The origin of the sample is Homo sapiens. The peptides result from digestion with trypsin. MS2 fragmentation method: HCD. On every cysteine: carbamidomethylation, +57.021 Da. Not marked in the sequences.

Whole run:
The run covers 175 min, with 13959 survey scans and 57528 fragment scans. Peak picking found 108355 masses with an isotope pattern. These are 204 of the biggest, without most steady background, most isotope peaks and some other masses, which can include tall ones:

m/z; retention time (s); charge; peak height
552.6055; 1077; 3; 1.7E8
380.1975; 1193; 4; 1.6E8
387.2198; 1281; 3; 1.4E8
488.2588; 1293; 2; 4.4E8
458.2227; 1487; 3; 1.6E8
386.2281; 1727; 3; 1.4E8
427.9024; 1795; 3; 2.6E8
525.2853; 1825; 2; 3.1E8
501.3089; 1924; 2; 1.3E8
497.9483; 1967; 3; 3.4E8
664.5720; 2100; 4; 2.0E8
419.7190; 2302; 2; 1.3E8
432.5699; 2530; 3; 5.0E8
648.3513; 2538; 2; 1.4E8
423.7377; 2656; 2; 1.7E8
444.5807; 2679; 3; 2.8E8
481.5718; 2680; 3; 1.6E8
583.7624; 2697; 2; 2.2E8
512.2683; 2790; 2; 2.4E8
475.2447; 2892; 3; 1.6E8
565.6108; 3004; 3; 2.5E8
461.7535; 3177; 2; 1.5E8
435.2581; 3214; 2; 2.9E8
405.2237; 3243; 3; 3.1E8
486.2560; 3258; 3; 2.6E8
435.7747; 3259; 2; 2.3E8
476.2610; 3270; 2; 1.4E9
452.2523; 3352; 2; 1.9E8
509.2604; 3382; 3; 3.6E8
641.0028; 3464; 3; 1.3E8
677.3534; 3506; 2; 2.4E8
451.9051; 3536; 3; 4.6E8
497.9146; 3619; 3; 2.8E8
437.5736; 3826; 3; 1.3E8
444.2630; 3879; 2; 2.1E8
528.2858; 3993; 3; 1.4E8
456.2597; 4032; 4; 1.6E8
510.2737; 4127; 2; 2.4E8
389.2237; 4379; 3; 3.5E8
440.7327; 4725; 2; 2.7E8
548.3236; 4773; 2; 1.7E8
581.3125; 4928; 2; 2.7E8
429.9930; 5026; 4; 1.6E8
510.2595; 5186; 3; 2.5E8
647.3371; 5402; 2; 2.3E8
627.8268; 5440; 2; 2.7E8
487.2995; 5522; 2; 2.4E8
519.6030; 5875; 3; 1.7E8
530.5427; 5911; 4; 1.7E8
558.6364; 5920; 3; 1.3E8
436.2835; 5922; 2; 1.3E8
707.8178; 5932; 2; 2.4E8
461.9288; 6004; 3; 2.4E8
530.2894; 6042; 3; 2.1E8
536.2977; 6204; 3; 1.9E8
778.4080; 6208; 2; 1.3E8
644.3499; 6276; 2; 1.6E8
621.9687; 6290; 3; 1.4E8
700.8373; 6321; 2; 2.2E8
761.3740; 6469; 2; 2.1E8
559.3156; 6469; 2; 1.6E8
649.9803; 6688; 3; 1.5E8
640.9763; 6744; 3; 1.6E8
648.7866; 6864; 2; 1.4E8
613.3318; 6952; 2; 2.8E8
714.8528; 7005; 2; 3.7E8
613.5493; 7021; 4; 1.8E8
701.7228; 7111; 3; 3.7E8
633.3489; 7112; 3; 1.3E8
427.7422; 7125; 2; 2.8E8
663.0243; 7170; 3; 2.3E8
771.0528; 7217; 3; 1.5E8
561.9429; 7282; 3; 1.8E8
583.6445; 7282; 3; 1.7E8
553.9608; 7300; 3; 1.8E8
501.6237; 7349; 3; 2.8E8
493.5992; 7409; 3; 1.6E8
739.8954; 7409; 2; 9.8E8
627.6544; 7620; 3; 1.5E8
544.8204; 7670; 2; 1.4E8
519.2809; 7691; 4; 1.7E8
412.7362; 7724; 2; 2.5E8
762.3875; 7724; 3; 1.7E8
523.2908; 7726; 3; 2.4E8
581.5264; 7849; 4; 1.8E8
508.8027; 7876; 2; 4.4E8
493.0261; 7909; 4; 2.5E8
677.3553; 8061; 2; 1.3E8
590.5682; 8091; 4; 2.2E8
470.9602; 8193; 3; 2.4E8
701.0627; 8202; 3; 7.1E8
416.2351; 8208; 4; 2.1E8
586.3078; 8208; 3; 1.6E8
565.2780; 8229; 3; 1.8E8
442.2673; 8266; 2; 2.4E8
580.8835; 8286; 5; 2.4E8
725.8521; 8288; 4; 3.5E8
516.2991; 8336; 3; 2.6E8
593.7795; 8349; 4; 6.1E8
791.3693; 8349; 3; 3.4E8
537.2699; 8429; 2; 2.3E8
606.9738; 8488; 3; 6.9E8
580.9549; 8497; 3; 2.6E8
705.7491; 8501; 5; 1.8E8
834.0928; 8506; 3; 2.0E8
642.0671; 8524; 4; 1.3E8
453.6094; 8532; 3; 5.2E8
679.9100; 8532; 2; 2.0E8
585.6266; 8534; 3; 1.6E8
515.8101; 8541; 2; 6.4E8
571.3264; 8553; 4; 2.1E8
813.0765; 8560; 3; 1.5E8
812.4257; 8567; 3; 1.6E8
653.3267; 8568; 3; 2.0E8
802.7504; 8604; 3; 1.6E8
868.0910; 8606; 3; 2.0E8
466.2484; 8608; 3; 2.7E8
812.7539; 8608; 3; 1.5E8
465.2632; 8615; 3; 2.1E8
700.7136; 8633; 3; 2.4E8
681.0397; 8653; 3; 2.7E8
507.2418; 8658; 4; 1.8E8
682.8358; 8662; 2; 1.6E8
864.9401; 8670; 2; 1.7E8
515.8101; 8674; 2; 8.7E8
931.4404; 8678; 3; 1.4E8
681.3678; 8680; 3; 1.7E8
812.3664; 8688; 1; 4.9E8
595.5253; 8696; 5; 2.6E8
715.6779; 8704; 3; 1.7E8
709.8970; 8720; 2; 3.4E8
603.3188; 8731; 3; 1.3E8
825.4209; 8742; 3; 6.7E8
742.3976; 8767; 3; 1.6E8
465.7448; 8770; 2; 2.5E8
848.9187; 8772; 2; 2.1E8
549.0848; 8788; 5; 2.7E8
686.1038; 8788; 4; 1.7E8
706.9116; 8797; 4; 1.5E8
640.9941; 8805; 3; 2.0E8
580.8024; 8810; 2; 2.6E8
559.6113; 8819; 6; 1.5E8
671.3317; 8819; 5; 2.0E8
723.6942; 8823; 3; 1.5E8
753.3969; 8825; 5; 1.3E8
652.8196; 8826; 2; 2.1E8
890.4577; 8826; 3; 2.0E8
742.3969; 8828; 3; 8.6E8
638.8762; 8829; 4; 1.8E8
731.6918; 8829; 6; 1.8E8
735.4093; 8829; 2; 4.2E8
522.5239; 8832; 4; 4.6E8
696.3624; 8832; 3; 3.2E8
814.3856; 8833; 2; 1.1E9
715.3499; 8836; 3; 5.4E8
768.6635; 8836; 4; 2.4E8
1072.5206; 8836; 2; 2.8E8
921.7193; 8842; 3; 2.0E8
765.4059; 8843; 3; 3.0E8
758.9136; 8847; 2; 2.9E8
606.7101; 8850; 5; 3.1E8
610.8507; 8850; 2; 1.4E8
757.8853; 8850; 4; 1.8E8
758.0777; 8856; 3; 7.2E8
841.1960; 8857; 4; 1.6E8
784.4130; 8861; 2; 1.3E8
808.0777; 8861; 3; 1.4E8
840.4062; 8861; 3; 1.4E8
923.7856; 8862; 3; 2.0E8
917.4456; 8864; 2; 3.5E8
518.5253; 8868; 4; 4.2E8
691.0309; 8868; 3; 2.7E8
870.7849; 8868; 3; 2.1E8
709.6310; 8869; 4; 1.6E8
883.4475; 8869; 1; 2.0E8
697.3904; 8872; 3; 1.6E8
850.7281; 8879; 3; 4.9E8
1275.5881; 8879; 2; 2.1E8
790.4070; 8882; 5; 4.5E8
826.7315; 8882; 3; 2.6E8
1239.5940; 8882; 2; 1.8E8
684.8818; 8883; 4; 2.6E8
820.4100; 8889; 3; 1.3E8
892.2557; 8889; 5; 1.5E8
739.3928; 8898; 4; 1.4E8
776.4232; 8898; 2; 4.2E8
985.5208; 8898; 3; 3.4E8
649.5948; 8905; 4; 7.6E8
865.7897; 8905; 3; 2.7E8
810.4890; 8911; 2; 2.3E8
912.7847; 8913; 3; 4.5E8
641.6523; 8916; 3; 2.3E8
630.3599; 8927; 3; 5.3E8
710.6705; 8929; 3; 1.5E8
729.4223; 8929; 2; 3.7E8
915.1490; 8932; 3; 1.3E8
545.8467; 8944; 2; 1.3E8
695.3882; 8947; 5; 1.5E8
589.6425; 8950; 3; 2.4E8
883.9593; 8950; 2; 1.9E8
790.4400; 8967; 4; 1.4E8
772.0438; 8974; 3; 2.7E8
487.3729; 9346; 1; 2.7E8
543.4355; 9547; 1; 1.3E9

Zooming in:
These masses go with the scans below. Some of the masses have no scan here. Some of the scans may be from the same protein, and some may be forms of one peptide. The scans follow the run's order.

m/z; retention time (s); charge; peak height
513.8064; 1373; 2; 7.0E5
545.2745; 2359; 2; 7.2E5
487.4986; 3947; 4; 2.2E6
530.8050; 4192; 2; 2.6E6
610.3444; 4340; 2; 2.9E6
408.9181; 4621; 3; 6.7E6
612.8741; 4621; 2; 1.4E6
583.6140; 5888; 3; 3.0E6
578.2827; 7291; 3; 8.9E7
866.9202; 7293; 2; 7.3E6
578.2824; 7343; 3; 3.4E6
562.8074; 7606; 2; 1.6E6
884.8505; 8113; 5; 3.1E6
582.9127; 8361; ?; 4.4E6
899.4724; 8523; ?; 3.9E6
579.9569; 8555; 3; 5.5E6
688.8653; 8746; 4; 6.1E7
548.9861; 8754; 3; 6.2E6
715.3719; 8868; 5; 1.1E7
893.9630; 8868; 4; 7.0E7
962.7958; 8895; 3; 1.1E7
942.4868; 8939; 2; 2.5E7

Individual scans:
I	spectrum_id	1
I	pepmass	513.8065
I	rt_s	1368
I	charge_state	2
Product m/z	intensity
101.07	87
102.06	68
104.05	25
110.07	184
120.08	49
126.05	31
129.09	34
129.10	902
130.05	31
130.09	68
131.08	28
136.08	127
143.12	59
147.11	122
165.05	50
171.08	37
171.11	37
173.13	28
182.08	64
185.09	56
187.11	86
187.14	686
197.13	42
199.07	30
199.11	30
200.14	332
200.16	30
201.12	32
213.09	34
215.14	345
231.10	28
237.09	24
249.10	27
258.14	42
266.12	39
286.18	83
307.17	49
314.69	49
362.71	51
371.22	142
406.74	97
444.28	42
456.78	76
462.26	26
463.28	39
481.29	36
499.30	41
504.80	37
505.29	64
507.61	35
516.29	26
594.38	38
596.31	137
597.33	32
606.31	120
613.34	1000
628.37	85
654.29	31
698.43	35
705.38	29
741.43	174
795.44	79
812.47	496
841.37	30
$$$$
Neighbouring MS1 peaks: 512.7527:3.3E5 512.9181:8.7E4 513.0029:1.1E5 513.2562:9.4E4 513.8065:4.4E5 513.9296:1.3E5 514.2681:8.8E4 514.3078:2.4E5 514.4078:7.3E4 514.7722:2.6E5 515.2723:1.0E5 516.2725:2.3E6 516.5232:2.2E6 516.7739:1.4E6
Fragment ions: 516.29: y4; 613.34: y5; 307.17: y5²⁺; 741.43: y6; 371.22: y6²⁺; 812.47: y7; 406.74: y7²⁺; 463.28: y8²⁺; 215.14: b2; 286.18: b3; 596.31: y5-NH3; 362.71: y6-NH3²⁺; 795.44: y7-NH3; 197.13: b2-H2O; 187.14: a2; 504.80: p-H2O²⁺; 505.29: p-NH3²⁺; 200.14: int. AK; 481.29: int. PNIR
Candidates: {"TLAKPNIRN": "99%"}

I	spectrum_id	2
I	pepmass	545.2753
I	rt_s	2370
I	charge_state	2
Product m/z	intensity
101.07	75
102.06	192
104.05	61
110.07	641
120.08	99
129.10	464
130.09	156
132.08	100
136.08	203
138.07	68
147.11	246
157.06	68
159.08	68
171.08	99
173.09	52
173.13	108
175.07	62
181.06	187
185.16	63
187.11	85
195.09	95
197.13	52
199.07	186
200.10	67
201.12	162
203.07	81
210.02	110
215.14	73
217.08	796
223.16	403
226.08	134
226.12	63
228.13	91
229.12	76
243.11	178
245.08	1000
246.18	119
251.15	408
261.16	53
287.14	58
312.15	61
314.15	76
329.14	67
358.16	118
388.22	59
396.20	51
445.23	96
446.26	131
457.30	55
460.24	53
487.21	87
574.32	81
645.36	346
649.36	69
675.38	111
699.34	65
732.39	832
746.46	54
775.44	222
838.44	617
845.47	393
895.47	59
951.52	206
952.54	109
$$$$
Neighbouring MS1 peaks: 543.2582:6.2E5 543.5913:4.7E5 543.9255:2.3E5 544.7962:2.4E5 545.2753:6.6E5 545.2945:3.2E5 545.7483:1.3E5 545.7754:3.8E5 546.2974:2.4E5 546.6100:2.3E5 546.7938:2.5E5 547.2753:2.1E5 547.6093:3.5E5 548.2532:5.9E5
Fragment ions: 147.11: y1; 246.18: y2; 446.26: y4; 574.32: y5; 645.36: y6; 732.39: y7; 845.47: y8; 245.08: b2; 358.16: b3; 129.10: y1-H2O; 130.09: y1-NH3; 217.08: a2; 287.14: int. SAQ; 329.14: int. QAE; 101.07: imm(Q); 102.06: imm(E)
Candidates: {"DELSAQAEVK": "99%"}

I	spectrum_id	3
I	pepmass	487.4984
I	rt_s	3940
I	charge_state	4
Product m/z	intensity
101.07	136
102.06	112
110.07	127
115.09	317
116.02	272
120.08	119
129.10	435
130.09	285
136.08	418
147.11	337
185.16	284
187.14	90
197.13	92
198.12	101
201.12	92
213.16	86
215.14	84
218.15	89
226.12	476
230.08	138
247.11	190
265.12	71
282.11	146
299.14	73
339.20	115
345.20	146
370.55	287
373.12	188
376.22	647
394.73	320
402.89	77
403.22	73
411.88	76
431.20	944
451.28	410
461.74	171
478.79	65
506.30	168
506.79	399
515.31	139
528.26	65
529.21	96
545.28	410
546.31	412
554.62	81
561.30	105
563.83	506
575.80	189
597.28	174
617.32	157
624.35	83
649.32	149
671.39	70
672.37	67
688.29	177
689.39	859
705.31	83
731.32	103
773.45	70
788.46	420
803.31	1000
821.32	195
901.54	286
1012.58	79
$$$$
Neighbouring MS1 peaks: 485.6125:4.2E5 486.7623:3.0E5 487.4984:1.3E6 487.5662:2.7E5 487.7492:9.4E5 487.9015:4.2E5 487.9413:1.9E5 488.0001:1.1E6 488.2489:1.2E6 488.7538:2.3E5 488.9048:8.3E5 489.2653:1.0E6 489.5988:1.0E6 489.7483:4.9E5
Fragment ions: 147.11: y1; 218.15: y2; 689.39: y6; 345.20: y6²⁺; 788.46: y7; 394.73: y7²⁺; 901.54: y8; 451.28: y8²⁺; 515.31: y9²⁺; 563.83: y10²⁺; 376.22: y10³⁺; 821.32: b6; 129.10: y1-H2O; 130.09: y1-NH3; 201.12: y2-NH3; 671.39: y6-H2O; 672.37: y6-NH3; 1012.58: y9-NH3; 506.30: y9-H2O²⁺; 506.79: y9-NH3²⁺; 431.20: b3-H2O; 528.26: b4-H2O; 688.29: b5-H2O; 803.31: b6-H2O; 102.06: a1; 265.12: a2; 185.16: int. LV-CO; 198.12: int. PQ-CO; 213.16: int. LV; 226.12: int. PQ; 339.20: int. PQL; 373.12: int. PCD; 529.21: int. RPCD; 101.07: imm(Q); 136.08: imm(Y)
Candidates: {"EYRPCDPQLVSERVAK": "90%"}

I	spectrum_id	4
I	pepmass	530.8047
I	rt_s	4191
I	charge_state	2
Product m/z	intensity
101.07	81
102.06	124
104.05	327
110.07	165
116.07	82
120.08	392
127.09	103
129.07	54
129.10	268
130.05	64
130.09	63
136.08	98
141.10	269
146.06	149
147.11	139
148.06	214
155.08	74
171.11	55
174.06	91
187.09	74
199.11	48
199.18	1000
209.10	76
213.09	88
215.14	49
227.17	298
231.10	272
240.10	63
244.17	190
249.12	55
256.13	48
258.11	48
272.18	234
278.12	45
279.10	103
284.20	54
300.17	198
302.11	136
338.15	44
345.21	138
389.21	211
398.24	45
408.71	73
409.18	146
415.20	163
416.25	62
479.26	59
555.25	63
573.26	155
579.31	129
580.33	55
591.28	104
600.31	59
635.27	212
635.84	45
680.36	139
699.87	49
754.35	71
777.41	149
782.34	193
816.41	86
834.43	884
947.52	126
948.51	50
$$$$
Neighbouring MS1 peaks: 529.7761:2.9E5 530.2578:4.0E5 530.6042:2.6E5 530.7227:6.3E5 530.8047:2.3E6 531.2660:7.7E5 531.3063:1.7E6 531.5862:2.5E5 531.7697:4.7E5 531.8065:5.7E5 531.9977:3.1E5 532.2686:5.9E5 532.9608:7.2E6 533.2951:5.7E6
Fragment ions: 147.11: y1; 244.17: y2; 345.21: y3; 416.25: y4; 579.31: y5; 680.36: y6; 777.41: y7; 389.21: y7²⁺; 834.43: y8; 947.52: y9; 227.17: b2; 284.20: b3; 129.10: y1-H2O; 130.09: y1-NH3; 398.24: y4-H2O; 408.71: y8-H2O²⁺; 199.18: a2; 127.09: int. GP-CO; 155.08: int. GP; 171.11: int. LG; 199.11: int. PT; 256.13: int. GPT; 136.08: imm(Y)
Candidates: {"LLGPTYATPK": "99%"}

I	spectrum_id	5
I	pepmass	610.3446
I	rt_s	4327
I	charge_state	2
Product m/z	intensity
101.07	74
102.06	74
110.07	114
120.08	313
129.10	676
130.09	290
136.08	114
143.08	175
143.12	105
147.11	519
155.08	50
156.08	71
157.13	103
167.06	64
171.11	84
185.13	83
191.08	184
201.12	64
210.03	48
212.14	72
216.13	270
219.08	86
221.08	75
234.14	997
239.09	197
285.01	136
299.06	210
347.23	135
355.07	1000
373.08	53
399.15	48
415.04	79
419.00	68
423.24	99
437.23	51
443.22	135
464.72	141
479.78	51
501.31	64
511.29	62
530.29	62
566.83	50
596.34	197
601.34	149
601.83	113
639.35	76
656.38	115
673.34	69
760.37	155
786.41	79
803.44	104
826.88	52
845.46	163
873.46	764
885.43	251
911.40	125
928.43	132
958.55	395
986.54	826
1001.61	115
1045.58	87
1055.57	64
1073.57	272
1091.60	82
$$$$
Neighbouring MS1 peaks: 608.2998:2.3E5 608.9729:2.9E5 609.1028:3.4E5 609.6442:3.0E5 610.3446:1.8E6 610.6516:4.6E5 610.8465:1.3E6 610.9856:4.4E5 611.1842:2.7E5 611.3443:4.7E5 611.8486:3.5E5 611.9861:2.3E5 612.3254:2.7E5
Fragment ions: 147.11: y1; 234.14: y2; 347.23: y3; 1001.61: y9; 501.31: y9²⁺; 566.83: y10²⁺; 219.08: b2; 673.34: b6; 873.46: b8; 437.23: b8²⁺; 986.54: b9; 1073.57: b10; 129.10: y1-H2O; 130.09: y1-NH3; 216.13: y2-H2O; 1055.57: b10-H2O; 191.08: a2; 845.46: a8; 958.55: a9; 1045.58: a10; 601.34: p-H2O²⁺; 601.83: p-NH3²⁺; 201.12: int. LS; 101.07: imm(Q)
Candidates: {"SMGQRLSLISK": "99%"}

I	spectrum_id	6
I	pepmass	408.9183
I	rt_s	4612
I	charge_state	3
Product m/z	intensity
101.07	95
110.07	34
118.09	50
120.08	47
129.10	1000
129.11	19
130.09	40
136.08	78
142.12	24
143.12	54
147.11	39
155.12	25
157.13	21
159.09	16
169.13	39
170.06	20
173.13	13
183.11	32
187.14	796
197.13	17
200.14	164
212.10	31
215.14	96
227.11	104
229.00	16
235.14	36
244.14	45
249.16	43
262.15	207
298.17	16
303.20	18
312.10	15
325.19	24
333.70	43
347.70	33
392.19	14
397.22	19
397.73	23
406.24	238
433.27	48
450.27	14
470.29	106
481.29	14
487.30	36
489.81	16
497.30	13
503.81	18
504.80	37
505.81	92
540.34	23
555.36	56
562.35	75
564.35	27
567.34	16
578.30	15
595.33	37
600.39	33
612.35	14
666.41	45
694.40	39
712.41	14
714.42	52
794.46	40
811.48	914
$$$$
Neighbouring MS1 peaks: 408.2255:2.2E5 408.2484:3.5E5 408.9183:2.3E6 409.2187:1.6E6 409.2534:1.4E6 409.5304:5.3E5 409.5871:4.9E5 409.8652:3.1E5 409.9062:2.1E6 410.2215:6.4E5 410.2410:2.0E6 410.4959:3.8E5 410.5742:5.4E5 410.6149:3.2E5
Relative to scan 1, the neutral mass is about 198.13 Da heavier. The peaks in common include that scan's b2. Shifted by that mass, divided by the ion's charge: scan 1's y4 to 714.42 (y6 here), y5 to 811.48 (y7 here), y5²⁺ to 406.24 (y7²⁺ here), y6²⁺ to 470.29 (y8²⁺ here), y7²⁺ to 505.81 (y9²⁺ here).
Fragment ions: 118.09: y1; 487.30: y4; 600.39: y5; 714.42: y6; 811.48: y7; 406.24: y7²⁺; 470.29: y8²⁺; 505.81: y9²⁺; 562.35: y10²⁺; 215.14: b2; 504.80: b9²⁺; 397.73: y7-NH3²⁺; 497.30: y9-NH3²⁺; 197.13: b2-H2O; 187.14: a2; 200.14: int. AK; 212.10: int. PN; 481.29: int. PNIR; 595.33: int. PNIRN; 694.40: int. PNIRNV
Candidates: {"TLAKPNIRNVV": "99%"}

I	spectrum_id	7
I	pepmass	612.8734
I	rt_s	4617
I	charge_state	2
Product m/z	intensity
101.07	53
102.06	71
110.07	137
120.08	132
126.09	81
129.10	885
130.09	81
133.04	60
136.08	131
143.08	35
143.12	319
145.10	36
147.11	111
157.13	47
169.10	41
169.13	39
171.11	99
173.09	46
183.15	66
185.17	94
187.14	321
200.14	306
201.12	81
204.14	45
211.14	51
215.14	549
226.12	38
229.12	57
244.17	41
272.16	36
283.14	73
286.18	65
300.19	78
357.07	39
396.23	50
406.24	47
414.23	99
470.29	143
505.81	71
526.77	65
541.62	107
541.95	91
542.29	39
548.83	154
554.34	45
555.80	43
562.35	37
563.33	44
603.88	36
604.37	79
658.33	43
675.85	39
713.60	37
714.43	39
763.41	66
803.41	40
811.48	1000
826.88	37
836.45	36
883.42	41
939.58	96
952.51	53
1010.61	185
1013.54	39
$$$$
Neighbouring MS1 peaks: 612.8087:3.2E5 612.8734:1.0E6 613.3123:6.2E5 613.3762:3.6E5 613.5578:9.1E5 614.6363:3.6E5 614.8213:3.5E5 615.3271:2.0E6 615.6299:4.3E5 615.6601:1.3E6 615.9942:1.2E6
The same neutral mass as scan 6, at another charge and at about the same time. The peaks in common include scan 6's b2, y6, y7, y7²⁺, y8²⁺, y9²⁺ and y10²⁺.
Fragment ions: 714.43: y6; 811.48: y7; 406.24: y7²⁺; 939.58: y8; 470.29: y8²⁺; 1010.61: y9; 505.81: y9²⁺; 562.35: y10²⁺; 215.14: b2; 286.18: b3; 554.34: b10²⁺; 187.14: a2; 603.88: p-H2O²⁺
Candidates: {"TLAKPNIRNVV": "99%"}

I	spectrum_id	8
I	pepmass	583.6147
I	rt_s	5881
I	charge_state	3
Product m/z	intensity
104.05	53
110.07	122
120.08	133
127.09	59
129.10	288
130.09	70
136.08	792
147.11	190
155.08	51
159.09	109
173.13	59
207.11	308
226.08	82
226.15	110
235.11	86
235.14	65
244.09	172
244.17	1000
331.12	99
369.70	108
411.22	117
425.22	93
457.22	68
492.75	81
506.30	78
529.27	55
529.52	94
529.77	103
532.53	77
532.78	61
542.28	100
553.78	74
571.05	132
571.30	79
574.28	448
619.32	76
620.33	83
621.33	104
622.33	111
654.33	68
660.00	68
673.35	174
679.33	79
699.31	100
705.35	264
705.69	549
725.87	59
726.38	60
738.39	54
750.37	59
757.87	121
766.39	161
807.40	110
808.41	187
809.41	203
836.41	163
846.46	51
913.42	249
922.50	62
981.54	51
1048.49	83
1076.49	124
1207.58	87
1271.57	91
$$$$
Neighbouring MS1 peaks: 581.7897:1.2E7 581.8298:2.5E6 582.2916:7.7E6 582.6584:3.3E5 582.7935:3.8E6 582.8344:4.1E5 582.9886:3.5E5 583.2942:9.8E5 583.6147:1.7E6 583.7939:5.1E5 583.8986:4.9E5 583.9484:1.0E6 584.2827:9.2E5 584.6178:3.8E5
Fragment ions: 147.11: y1; 244.17: y2; 574.28: y5; 673.35: y6; 836.41: y7; 757.87: y12²⁺; 235.11: b2; 619.32: b5; 766.39: b6; 913.42: b7; 457.22: b7²⁺; 1076.49: b8; 129.10: y1-H2O; 130.09: y1-NH3; 226.15: y2-H2O; 725.87: y12-CH4SO²⁺; 207.11: a2; 1048.49: a8; 244.09: int. QD; 331.12: int. SQD; 104.05: imm(M); 120.08: imm(F); 136.08: imm(Y)
Candidates: {"AYLRDFM[+15.9949]YVSQDPK": "99%"}

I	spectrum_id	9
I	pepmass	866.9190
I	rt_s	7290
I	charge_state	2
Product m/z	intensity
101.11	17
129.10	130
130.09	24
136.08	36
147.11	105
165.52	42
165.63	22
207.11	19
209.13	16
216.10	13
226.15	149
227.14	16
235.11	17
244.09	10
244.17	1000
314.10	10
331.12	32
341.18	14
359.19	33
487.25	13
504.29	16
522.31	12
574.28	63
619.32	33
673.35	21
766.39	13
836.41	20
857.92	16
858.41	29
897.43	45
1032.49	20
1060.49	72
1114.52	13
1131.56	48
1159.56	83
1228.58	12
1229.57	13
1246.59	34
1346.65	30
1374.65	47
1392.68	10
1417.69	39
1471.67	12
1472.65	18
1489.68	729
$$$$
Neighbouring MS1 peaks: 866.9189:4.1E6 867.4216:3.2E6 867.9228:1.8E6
Relative to scan 8, the neutral mass is about 16.00 Da lighter. Recurring here: that scan's b2, b5, b6, y1, y2, y5, y6 and y7. Shifted by that mass: scan 8's b7 to 897.43, b8 to 1060.49.
Fragment ions: 147.11: y1; 244.17: y2; 359.19: y3; 487.25: y4; 574.28: y5; 673.35: y6; 836.41: y7; 1114.52: y9; 235.11: b2; 504.29: b4; 619.32: b5; 766.39: b6; 897.43: b7; 1060.49: b8; 1159.56: b9; 1246.59: b10; 1374.65: b11; 1489.68: b12; 129.10: y1-H2O; 130.09: y1-NH3; 226.15: y2-H2O; 227.14: y2-NH3; 341.18: y3-H2O; 1228.58: b10-H2O; 1471.67: b12-H2O; 1472.65: b12-NH3; 207.11: a2; 1032.49: a8; 1131.56: a9; 1346.65: a11; 857.92: p-H2O²⁺; 858.41: p-NH3²⁺; 216.10: int. SQ; 244.09: int. QD; 331.12: int. SQD; 101.11: imm(K); 136.08: imm(Y)
Candidates: {"AYLRDFMYVSQDPK": "99%"}

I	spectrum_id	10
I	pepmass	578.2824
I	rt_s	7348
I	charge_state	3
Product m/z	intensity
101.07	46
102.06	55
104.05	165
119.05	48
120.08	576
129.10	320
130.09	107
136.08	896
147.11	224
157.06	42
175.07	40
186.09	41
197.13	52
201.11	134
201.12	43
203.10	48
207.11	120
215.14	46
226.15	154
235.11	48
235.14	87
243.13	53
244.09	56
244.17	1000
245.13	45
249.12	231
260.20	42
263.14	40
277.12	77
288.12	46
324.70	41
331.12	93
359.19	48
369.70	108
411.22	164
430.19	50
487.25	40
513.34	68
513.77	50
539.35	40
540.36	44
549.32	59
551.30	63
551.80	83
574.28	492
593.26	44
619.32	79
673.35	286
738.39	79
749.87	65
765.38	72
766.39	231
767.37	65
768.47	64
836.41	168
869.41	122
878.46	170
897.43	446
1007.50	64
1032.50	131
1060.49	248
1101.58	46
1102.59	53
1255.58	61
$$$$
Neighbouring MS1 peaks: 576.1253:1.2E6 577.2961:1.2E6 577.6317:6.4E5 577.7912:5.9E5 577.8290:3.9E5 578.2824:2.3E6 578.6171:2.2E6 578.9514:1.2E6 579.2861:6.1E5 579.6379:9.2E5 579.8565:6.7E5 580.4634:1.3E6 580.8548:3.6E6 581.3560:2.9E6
Same neutral mass as scan 9, in a different charge state. The peaks in common include that scan's b8, y1, y2, y3, y4, y5, y6 and y7.
Fragment ions: 147.11: y1; 244.17: y2; 359.19: y3; 487.25: y4; 574.28: y5; 673.35: y6; 836.41: y7; 749.87: y12²⁺; 235.11: b2; 619.32: b5; 766.39: b6; 897.43: b7; 1060.49: b8; 129.10: y1-H2O; 130.09: y1-NH3; 226.15: y2-H2O; 207.11: a2; 738.39: a6; 1032.50: a8; 235.14: int. YV-CO; 244.09: int. QD; 263.14: int. YV; 331.12: int. SQD; 430.19: int. VSQD; 101.07: imm(Q); 104.05: imm(M); 120.08: imm(F); 136.08: imm(Y)
Candidates: {"AYLRDFMYVSQDPK": "99%"}

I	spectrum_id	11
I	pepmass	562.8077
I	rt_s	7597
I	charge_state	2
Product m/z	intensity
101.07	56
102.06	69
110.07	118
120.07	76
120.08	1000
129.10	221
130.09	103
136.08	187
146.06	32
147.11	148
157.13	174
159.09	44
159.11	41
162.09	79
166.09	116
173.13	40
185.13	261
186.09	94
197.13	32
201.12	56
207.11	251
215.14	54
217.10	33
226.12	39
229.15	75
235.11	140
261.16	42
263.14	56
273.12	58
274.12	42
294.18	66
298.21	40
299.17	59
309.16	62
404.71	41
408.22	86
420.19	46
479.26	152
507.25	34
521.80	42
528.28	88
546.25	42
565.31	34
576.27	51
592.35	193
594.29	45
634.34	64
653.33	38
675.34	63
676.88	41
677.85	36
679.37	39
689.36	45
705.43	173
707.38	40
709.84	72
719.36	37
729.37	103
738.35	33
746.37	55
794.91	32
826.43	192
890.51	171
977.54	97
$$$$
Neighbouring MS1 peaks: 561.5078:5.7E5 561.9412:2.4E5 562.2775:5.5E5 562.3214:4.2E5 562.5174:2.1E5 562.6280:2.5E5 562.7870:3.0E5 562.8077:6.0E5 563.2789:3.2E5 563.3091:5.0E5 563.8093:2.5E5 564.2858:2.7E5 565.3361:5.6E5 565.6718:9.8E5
Fragment ions: 147.11: y1; 294.18: y2; 408.22: y3; 479.26: y4; 592.35: y5; 705.43: y6; 890.51: y8; 977.54: y9; 235.11: b2; 420.19: b4; 129.10: y1-H2O; 130.09: y1-NH3; 217.10: b2-H2O; 274.12: b3-H2O; 207.11: a2; 157.13: int. LA-CO; 185.13: int. LA; 186.09: int. GQ; 273.12: int. SGQ; 298.21: int. ILA; 299.17: int. GQI; 101.07: imm(Q); 120.08: imm(F)
Candidates: {"FSGQILANFK": "99%"}

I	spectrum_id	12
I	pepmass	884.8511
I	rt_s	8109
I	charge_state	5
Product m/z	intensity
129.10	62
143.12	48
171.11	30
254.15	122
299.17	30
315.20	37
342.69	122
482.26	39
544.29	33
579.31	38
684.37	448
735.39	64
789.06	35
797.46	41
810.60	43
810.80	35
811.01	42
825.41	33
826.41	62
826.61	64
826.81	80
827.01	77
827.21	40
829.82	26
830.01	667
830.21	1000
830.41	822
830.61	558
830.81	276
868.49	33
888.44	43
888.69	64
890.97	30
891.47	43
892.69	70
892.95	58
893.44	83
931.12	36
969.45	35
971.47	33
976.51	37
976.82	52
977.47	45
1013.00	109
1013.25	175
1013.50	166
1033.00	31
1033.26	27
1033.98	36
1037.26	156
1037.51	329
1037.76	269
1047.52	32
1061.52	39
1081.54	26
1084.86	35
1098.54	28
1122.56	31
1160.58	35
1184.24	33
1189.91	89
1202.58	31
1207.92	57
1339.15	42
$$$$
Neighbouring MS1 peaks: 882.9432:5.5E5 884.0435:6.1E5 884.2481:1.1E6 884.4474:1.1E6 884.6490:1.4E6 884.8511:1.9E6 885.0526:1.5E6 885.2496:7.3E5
Fragment ions: 315.20: y3; 684.37: y7; 342.69: y7²⁺; 797.46: y8; 868.49: y9; 171.11: b2; 299.17: b3; 1084.86: b28³⁺; 1122.56: b29³⁺; 1160.58: b30³⁺; 1184.24: b31³⁺; 1207.92: b32³⁺; 129.10: y1-H2O; 143.12: a2
Candidates: {"AVQADGQVKECYQSHRDTIVLLCKPEPELNAAIPSANPAK at M+2": "55%"}

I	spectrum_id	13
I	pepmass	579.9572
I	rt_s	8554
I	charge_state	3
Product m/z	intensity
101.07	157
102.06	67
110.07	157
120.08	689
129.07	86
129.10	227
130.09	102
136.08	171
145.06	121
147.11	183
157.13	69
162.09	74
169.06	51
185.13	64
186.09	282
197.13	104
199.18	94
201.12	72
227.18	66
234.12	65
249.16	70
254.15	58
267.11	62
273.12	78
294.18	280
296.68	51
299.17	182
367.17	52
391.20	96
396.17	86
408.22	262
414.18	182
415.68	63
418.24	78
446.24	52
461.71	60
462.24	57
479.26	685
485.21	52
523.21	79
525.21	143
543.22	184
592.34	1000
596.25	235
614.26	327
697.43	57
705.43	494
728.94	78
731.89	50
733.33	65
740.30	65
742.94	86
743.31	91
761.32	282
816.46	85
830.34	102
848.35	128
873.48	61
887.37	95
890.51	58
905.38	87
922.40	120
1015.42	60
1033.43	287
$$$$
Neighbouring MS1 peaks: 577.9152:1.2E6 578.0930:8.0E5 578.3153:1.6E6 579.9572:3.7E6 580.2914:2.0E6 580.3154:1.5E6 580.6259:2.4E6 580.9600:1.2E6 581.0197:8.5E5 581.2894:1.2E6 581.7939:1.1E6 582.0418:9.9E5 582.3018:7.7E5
Relative to scan 11, this peptide measures about 613.25 Da heavier. Shared peaks include that scan's y1, y2, y3, y4, y5, y6 and y8. Moved by the same mass: that scan's b2 to 848.35 (b7 here), b4 to 1033.43 (b9 here).
Fragment ions: 147.11: y1; 294.18: y2; 408.22: y3; 479.26: y4; 592.34: y5; 296.68: y5²⁺; 705.43: y6; 890.51: y8; 414.18: b3; 543.22: b4; 614.26: b5; 761.32: b6; 848.35: b7; 905.38: b8; 1033.43: b9; 129.10: y1-H2O; 130.09: y1-NH3; 391.20: y3-NH3; 816.46: y7-NH3; 873.48: y8-NH3; 396.17: b3-H2O; 525.21: b4-H2O; 596.25: b5-H2O; 743.31: b6-H2O; 830.34: b7-H2O; 415.68: b7-H2O²⁺; 887.37: b8-H2O; 1015.42: b9-H2O; 102.06: a1; 733.33: a6; 145.06: int. SG; 157.13: int. LA-CO; 185.13: int. LA; 186.09: int. GQ; 199.18: int. IL-CO; 227.18: int. IL; 267.11: int. HE; 273.12: int. SGQ; 299.17: int. GQI; 446.24: int. LANF; 485.21: int. FHEA; 101.07: imm(Q); 110.07: imm(H); 120.08: imm(F)
Candidates: {"EFHEAFSGQILANFK": "99%"}

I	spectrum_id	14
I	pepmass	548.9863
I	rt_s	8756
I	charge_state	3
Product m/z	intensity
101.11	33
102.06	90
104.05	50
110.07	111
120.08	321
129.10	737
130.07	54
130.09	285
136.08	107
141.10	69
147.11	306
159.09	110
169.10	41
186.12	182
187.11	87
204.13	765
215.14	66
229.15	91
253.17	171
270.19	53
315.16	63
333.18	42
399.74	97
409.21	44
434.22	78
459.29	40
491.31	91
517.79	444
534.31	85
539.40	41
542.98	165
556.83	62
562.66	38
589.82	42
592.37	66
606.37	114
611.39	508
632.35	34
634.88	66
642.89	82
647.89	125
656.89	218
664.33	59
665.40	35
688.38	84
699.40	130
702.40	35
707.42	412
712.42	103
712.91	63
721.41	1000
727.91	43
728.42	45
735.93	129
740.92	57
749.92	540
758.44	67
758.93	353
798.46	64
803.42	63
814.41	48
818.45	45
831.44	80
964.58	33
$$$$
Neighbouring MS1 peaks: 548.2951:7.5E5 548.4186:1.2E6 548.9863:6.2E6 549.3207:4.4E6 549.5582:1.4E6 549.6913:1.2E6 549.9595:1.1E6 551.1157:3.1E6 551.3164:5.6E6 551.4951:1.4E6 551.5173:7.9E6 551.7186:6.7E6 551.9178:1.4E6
Fragment ions: 147.11: y1; 204.13: y2; 333.18: y3; 434.22: y4; 664.33: y6; 517.79: y9²⁺; 688.38: y12²⁺; 270.19: b2; 611.39: b5; 491.31: b8²⁺; 556.83: b9²⁺; 606.37: b10²⁺; 656.89: b11²⁺; 721.41: b12²⁺; 749.92: b13²⁺; 129.10: y1-H2O; 130.09: y1-NH3; 186.12: y2-H2O; 187.11: y2-NH3; 315.16: y3-H2O; 253.17: b2-NH3; 647.89: b11-H2O²⁺; 740.92: b13-H2O²⁺; 542.98: p-H2O³⁺; 215.14: int. TL; 101.11: imm(K); 102.06: imm(E); 104.05: imm(M)
Candidates: {"LRLIDTLRMVTEGK": "99%"}

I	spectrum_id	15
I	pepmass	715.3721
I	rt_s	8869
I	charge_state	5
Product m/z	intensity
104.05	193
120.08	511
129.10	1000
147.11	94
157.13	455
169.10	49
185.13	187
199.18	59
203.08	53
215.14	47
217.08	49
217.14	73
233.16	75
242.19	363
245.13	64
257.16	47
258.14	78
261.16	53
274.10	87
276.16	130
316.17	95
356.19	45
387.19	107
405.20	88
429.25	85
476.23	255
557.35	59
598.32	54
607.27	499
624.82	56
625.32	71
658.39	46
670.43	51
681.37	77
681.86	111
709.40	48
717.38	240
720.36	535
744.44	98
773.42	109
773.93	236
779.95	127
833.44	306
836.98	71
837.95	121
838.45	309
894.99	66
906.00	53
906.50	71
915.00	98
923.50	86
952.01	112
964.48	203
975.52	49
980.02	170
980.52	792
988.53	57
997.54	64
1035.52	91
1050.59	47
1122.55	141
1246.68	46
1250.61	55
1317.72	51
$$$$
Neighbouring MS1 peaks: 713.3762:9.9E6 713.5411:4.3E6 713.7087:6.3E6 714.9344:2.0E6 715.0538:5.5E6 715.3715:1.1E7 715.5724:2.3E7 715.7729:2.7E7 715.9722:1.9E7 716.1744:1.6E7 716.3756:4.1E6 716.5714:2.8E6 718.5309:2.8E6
Fragment ions: 147.11: y1; 276.16: y2; 405.20: y3; 476.23: y4; 607.27: y5; 720.36: y6; 833.44: y7; 964.48: y8; 1035.52: y9; 1122.55: y10; 1250.61: y12; 242.19: b2; 557.35: b5; 670.43: b6; 658.39: b12²⁺; 744.44: b14²⁺; 779.95: b15²⁺; 836.98: b16²⁺; 997.54: b19²⁺; 129.10: y1-H2O; 258.14: y2-H2O; 387.19: y3-H2O; 915.00: b18-H2O²⁺; 988.53: b19-H2O²⁺; 169.10: int. PA; 203.08: int. AM; 215.14: int. LT; 217.08: int. TD; 217.14: int. ML-CO; 233.16: int. FI-CO; 245.13: int. ML; 261.16: int. FI; 274.10: int. TDG; 316.17: int. PAF; 429.25: int. PAFI; 104.05: imm(M); 120.08: imm(F)
Candidates: {"LKPAFIKPYGTVTAANSSFLTDGASAMLIMAEEK": "99%"}

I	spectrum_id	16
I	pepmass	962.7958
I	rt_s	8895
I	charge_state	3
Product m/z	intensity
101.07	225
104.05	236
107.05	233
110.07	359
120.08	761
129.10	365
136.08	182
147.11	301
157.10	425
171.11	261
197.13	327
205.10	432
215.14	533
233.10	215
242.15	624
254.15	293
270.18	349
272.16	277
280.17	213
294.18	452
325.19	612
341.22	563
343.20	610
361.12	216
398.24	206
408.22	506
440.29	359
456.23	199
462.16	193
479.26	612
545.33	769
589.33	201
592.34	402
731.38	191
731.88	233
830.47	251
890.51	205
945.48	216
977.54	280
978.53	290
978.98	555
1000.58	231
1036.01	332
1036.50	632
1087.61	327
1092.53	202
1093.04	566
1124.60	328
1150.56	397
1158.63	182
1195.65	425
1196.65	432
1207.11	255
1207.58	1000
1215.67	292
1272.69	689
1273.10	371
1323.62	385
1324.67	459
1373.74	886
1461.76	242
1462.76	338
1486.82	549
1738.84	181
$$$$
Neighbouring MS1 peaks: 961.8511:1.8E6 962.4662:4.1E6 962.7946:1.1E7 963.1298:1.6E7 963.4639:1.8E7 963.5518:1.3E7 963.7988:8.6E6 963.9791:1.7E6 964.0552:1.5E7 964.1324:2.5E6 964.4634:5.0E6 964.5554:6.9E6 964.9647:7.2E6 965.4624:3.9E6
Compared with scan 13, the neutral mass is about 1148.52 Da heavier. Recurring here: scan 13's y1, y2, y3, y4, y5 and y8.
Fragment ions: 147.11: y1; 294.18: y2; 408.22: y3; 479.26: y4; 592.34: y5; 890.51: y8; 977.54: y9; 1124.60: y10; 1195.65: y11; 1324.67: y12; 1461.76: y13; 731.38: y13²⁺; 1036.01: y18²⁺; 1092.53: y19²⁺; 242.15: b3; 343.20: b4; 129.10: y1-H2O; 589.33: y11-H2O²⁺; 325.19: b4-H2O; 456.23: b5-H2O; 101.07: a2; 254.15: int. GLT-H2O; 272.16: int. GLT; 361.12: int. MND; 462.16: int. TMND; 104.05: imm(M); 110.07: imm(H); 120.08: imm(F); 731.88: y13²⁺ M+1; 1036.50: y18²⁺ M+1; 1196.65: y11 M+1; 1462.76: y13 M+1
Candidates: {"AGLTMNDIDAFEFHEAFSGQILANFK": "99%"}

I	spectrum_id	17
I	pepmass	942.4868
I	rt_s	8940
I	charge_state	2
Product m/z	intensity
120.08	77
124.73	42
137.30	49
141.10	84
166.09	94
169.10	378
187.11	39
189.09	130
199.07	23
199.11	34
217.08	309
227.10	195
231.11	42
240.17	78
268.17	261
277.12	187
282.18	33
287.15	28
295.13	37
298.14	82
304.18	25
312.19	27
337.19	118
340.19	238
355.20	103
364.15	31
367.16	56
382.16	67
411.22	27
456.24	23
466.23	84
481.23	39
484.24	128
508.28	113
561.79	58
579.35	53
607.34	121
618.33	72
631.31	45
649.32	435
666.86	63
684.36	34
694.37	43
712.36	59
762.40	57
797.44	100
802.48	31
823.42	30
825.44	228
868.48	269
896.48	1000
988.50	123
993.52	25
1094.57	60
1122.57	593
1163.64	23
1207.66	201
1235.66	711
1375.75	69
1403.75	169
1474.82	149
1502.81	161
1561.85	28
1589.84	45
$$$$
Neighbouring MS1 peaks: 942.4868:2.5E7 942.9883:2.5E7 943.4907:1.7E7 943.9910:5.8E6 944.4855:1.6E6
Fragment ions: 166.09: y1; 295.13: y2; 382.16: y3; 481.23: y4; 649.32: y6; 762.40: y7; 988.50: y9; 304.18: b2; 712.36: b5; 825.44: b6; 896.48: b7; 993.52: b8; 1122.57: b9; 561.79: b9²⁺; 1235.66: b10; 618.33: b10²⁺; 666.86: b11²⁺; 1403.75: b12; 1502.81: b13; 1589.84: b14; 277.12: y2-H2O; 364.15: y3-H2O; 631.31: y6-H2O; 287.15: b2-NH3; 684.36: a5; 797.44: a6; 868.48: a7; 1094.57: a9; 1207.66: a10; 1375.75: a12; 1474.82: a13; 1561.85: a14; 169.10: int. AP; 187.11: int. VS; 189.09: int. SE-CO; 199.07: int. SE-H2O; 199.11: int. PE-CO; 217.08: int. SE; 227.10: int. PE; 268.17: int. PAV; 282.18: int. LAP; 298.14: int. APE; 340.19: int. PEL; 355.20: int. PAVS; 411.22: int. LAPE; 484.24: int. PAVSE; 508.28: int. PELPA; 607.34: int. PELPAV; 120.08: imm(F)
Candidates: {"FRFNFLAPELPAVSEF": "99%"}

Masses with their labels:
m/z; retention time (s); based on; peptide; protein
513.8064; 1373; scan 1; TLAKPNIRN; HADHB
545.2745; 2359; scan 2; DELSAQAEVK; SPTBN2
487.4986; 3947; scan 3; EYRPCDPQLVSERVAK; SPTBN2
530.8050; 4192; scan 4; LLGPTYATPK; HADHB
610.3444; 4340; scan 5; SMGQRLSLISK; HADHB
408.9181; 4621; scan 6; TLAKPNIRNVV; HADHB
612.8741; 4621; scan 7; TLAKPNIRNVV; HADHB
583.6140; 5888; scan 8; AYLRDFM[+15.9949]YVSQDPK; HADHB
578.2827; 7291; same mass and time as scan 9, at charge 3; AYLRDFMYVSQDPK; HADHB
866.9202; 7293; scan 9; AYLRDFMYVSQDPK; HADHB
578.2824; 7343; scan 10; AYLRDFMYVSQDPK; HADHB
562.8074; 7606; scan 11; FSGQILANFK; HADHB
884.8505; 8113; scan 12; AVQADGQVKECYQSHRDTIVLLCKPEPELNAAIPSANPAK at M+2 (uncertain); PDCD6IP, if the peptide is right
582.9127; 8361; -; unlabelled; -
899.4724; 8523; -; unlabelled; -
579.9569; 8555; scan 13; EFHEAFSGQILANFK; HADHB
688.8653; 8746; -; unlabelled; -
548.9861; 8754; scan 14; LRLIDTLRMVTEGK; PSMD12
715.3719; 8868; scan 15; LKPAFIKPYGTVTAANSSFLTDGASAMLIMAEEK; HADHB
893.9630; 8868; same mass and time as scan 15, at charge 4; LKPAFIKPYGTVTAANSSFLTDGASAMLIMAEEK; HADHB
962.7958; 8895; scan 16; AGLTMNDIDAFEFHEAFSGQILANFK; HADHB
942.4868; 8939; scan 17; FRFNFLAPELPAVSEF; HADHB

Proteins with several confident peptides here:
- Scans 1, 4, 5, 6, 7, 8, 9, 10, 11, 13, 15, 16 and 17: 10 peptides of Trifunctional enzyme subunit beta, mitochondrial (HADHB, P55084). These scans cover residues 45-55, 191-217, 292-325, 335-348, 352-361 and 366-391 of its 474 residues.
- Scans 2 and 3: 2 peptides of Spectrin beta chain, non-erythrocytic 2 (SPTBN2, O15020). These scans cover residues 603-618 and 1619-1628 of its 2390 residues.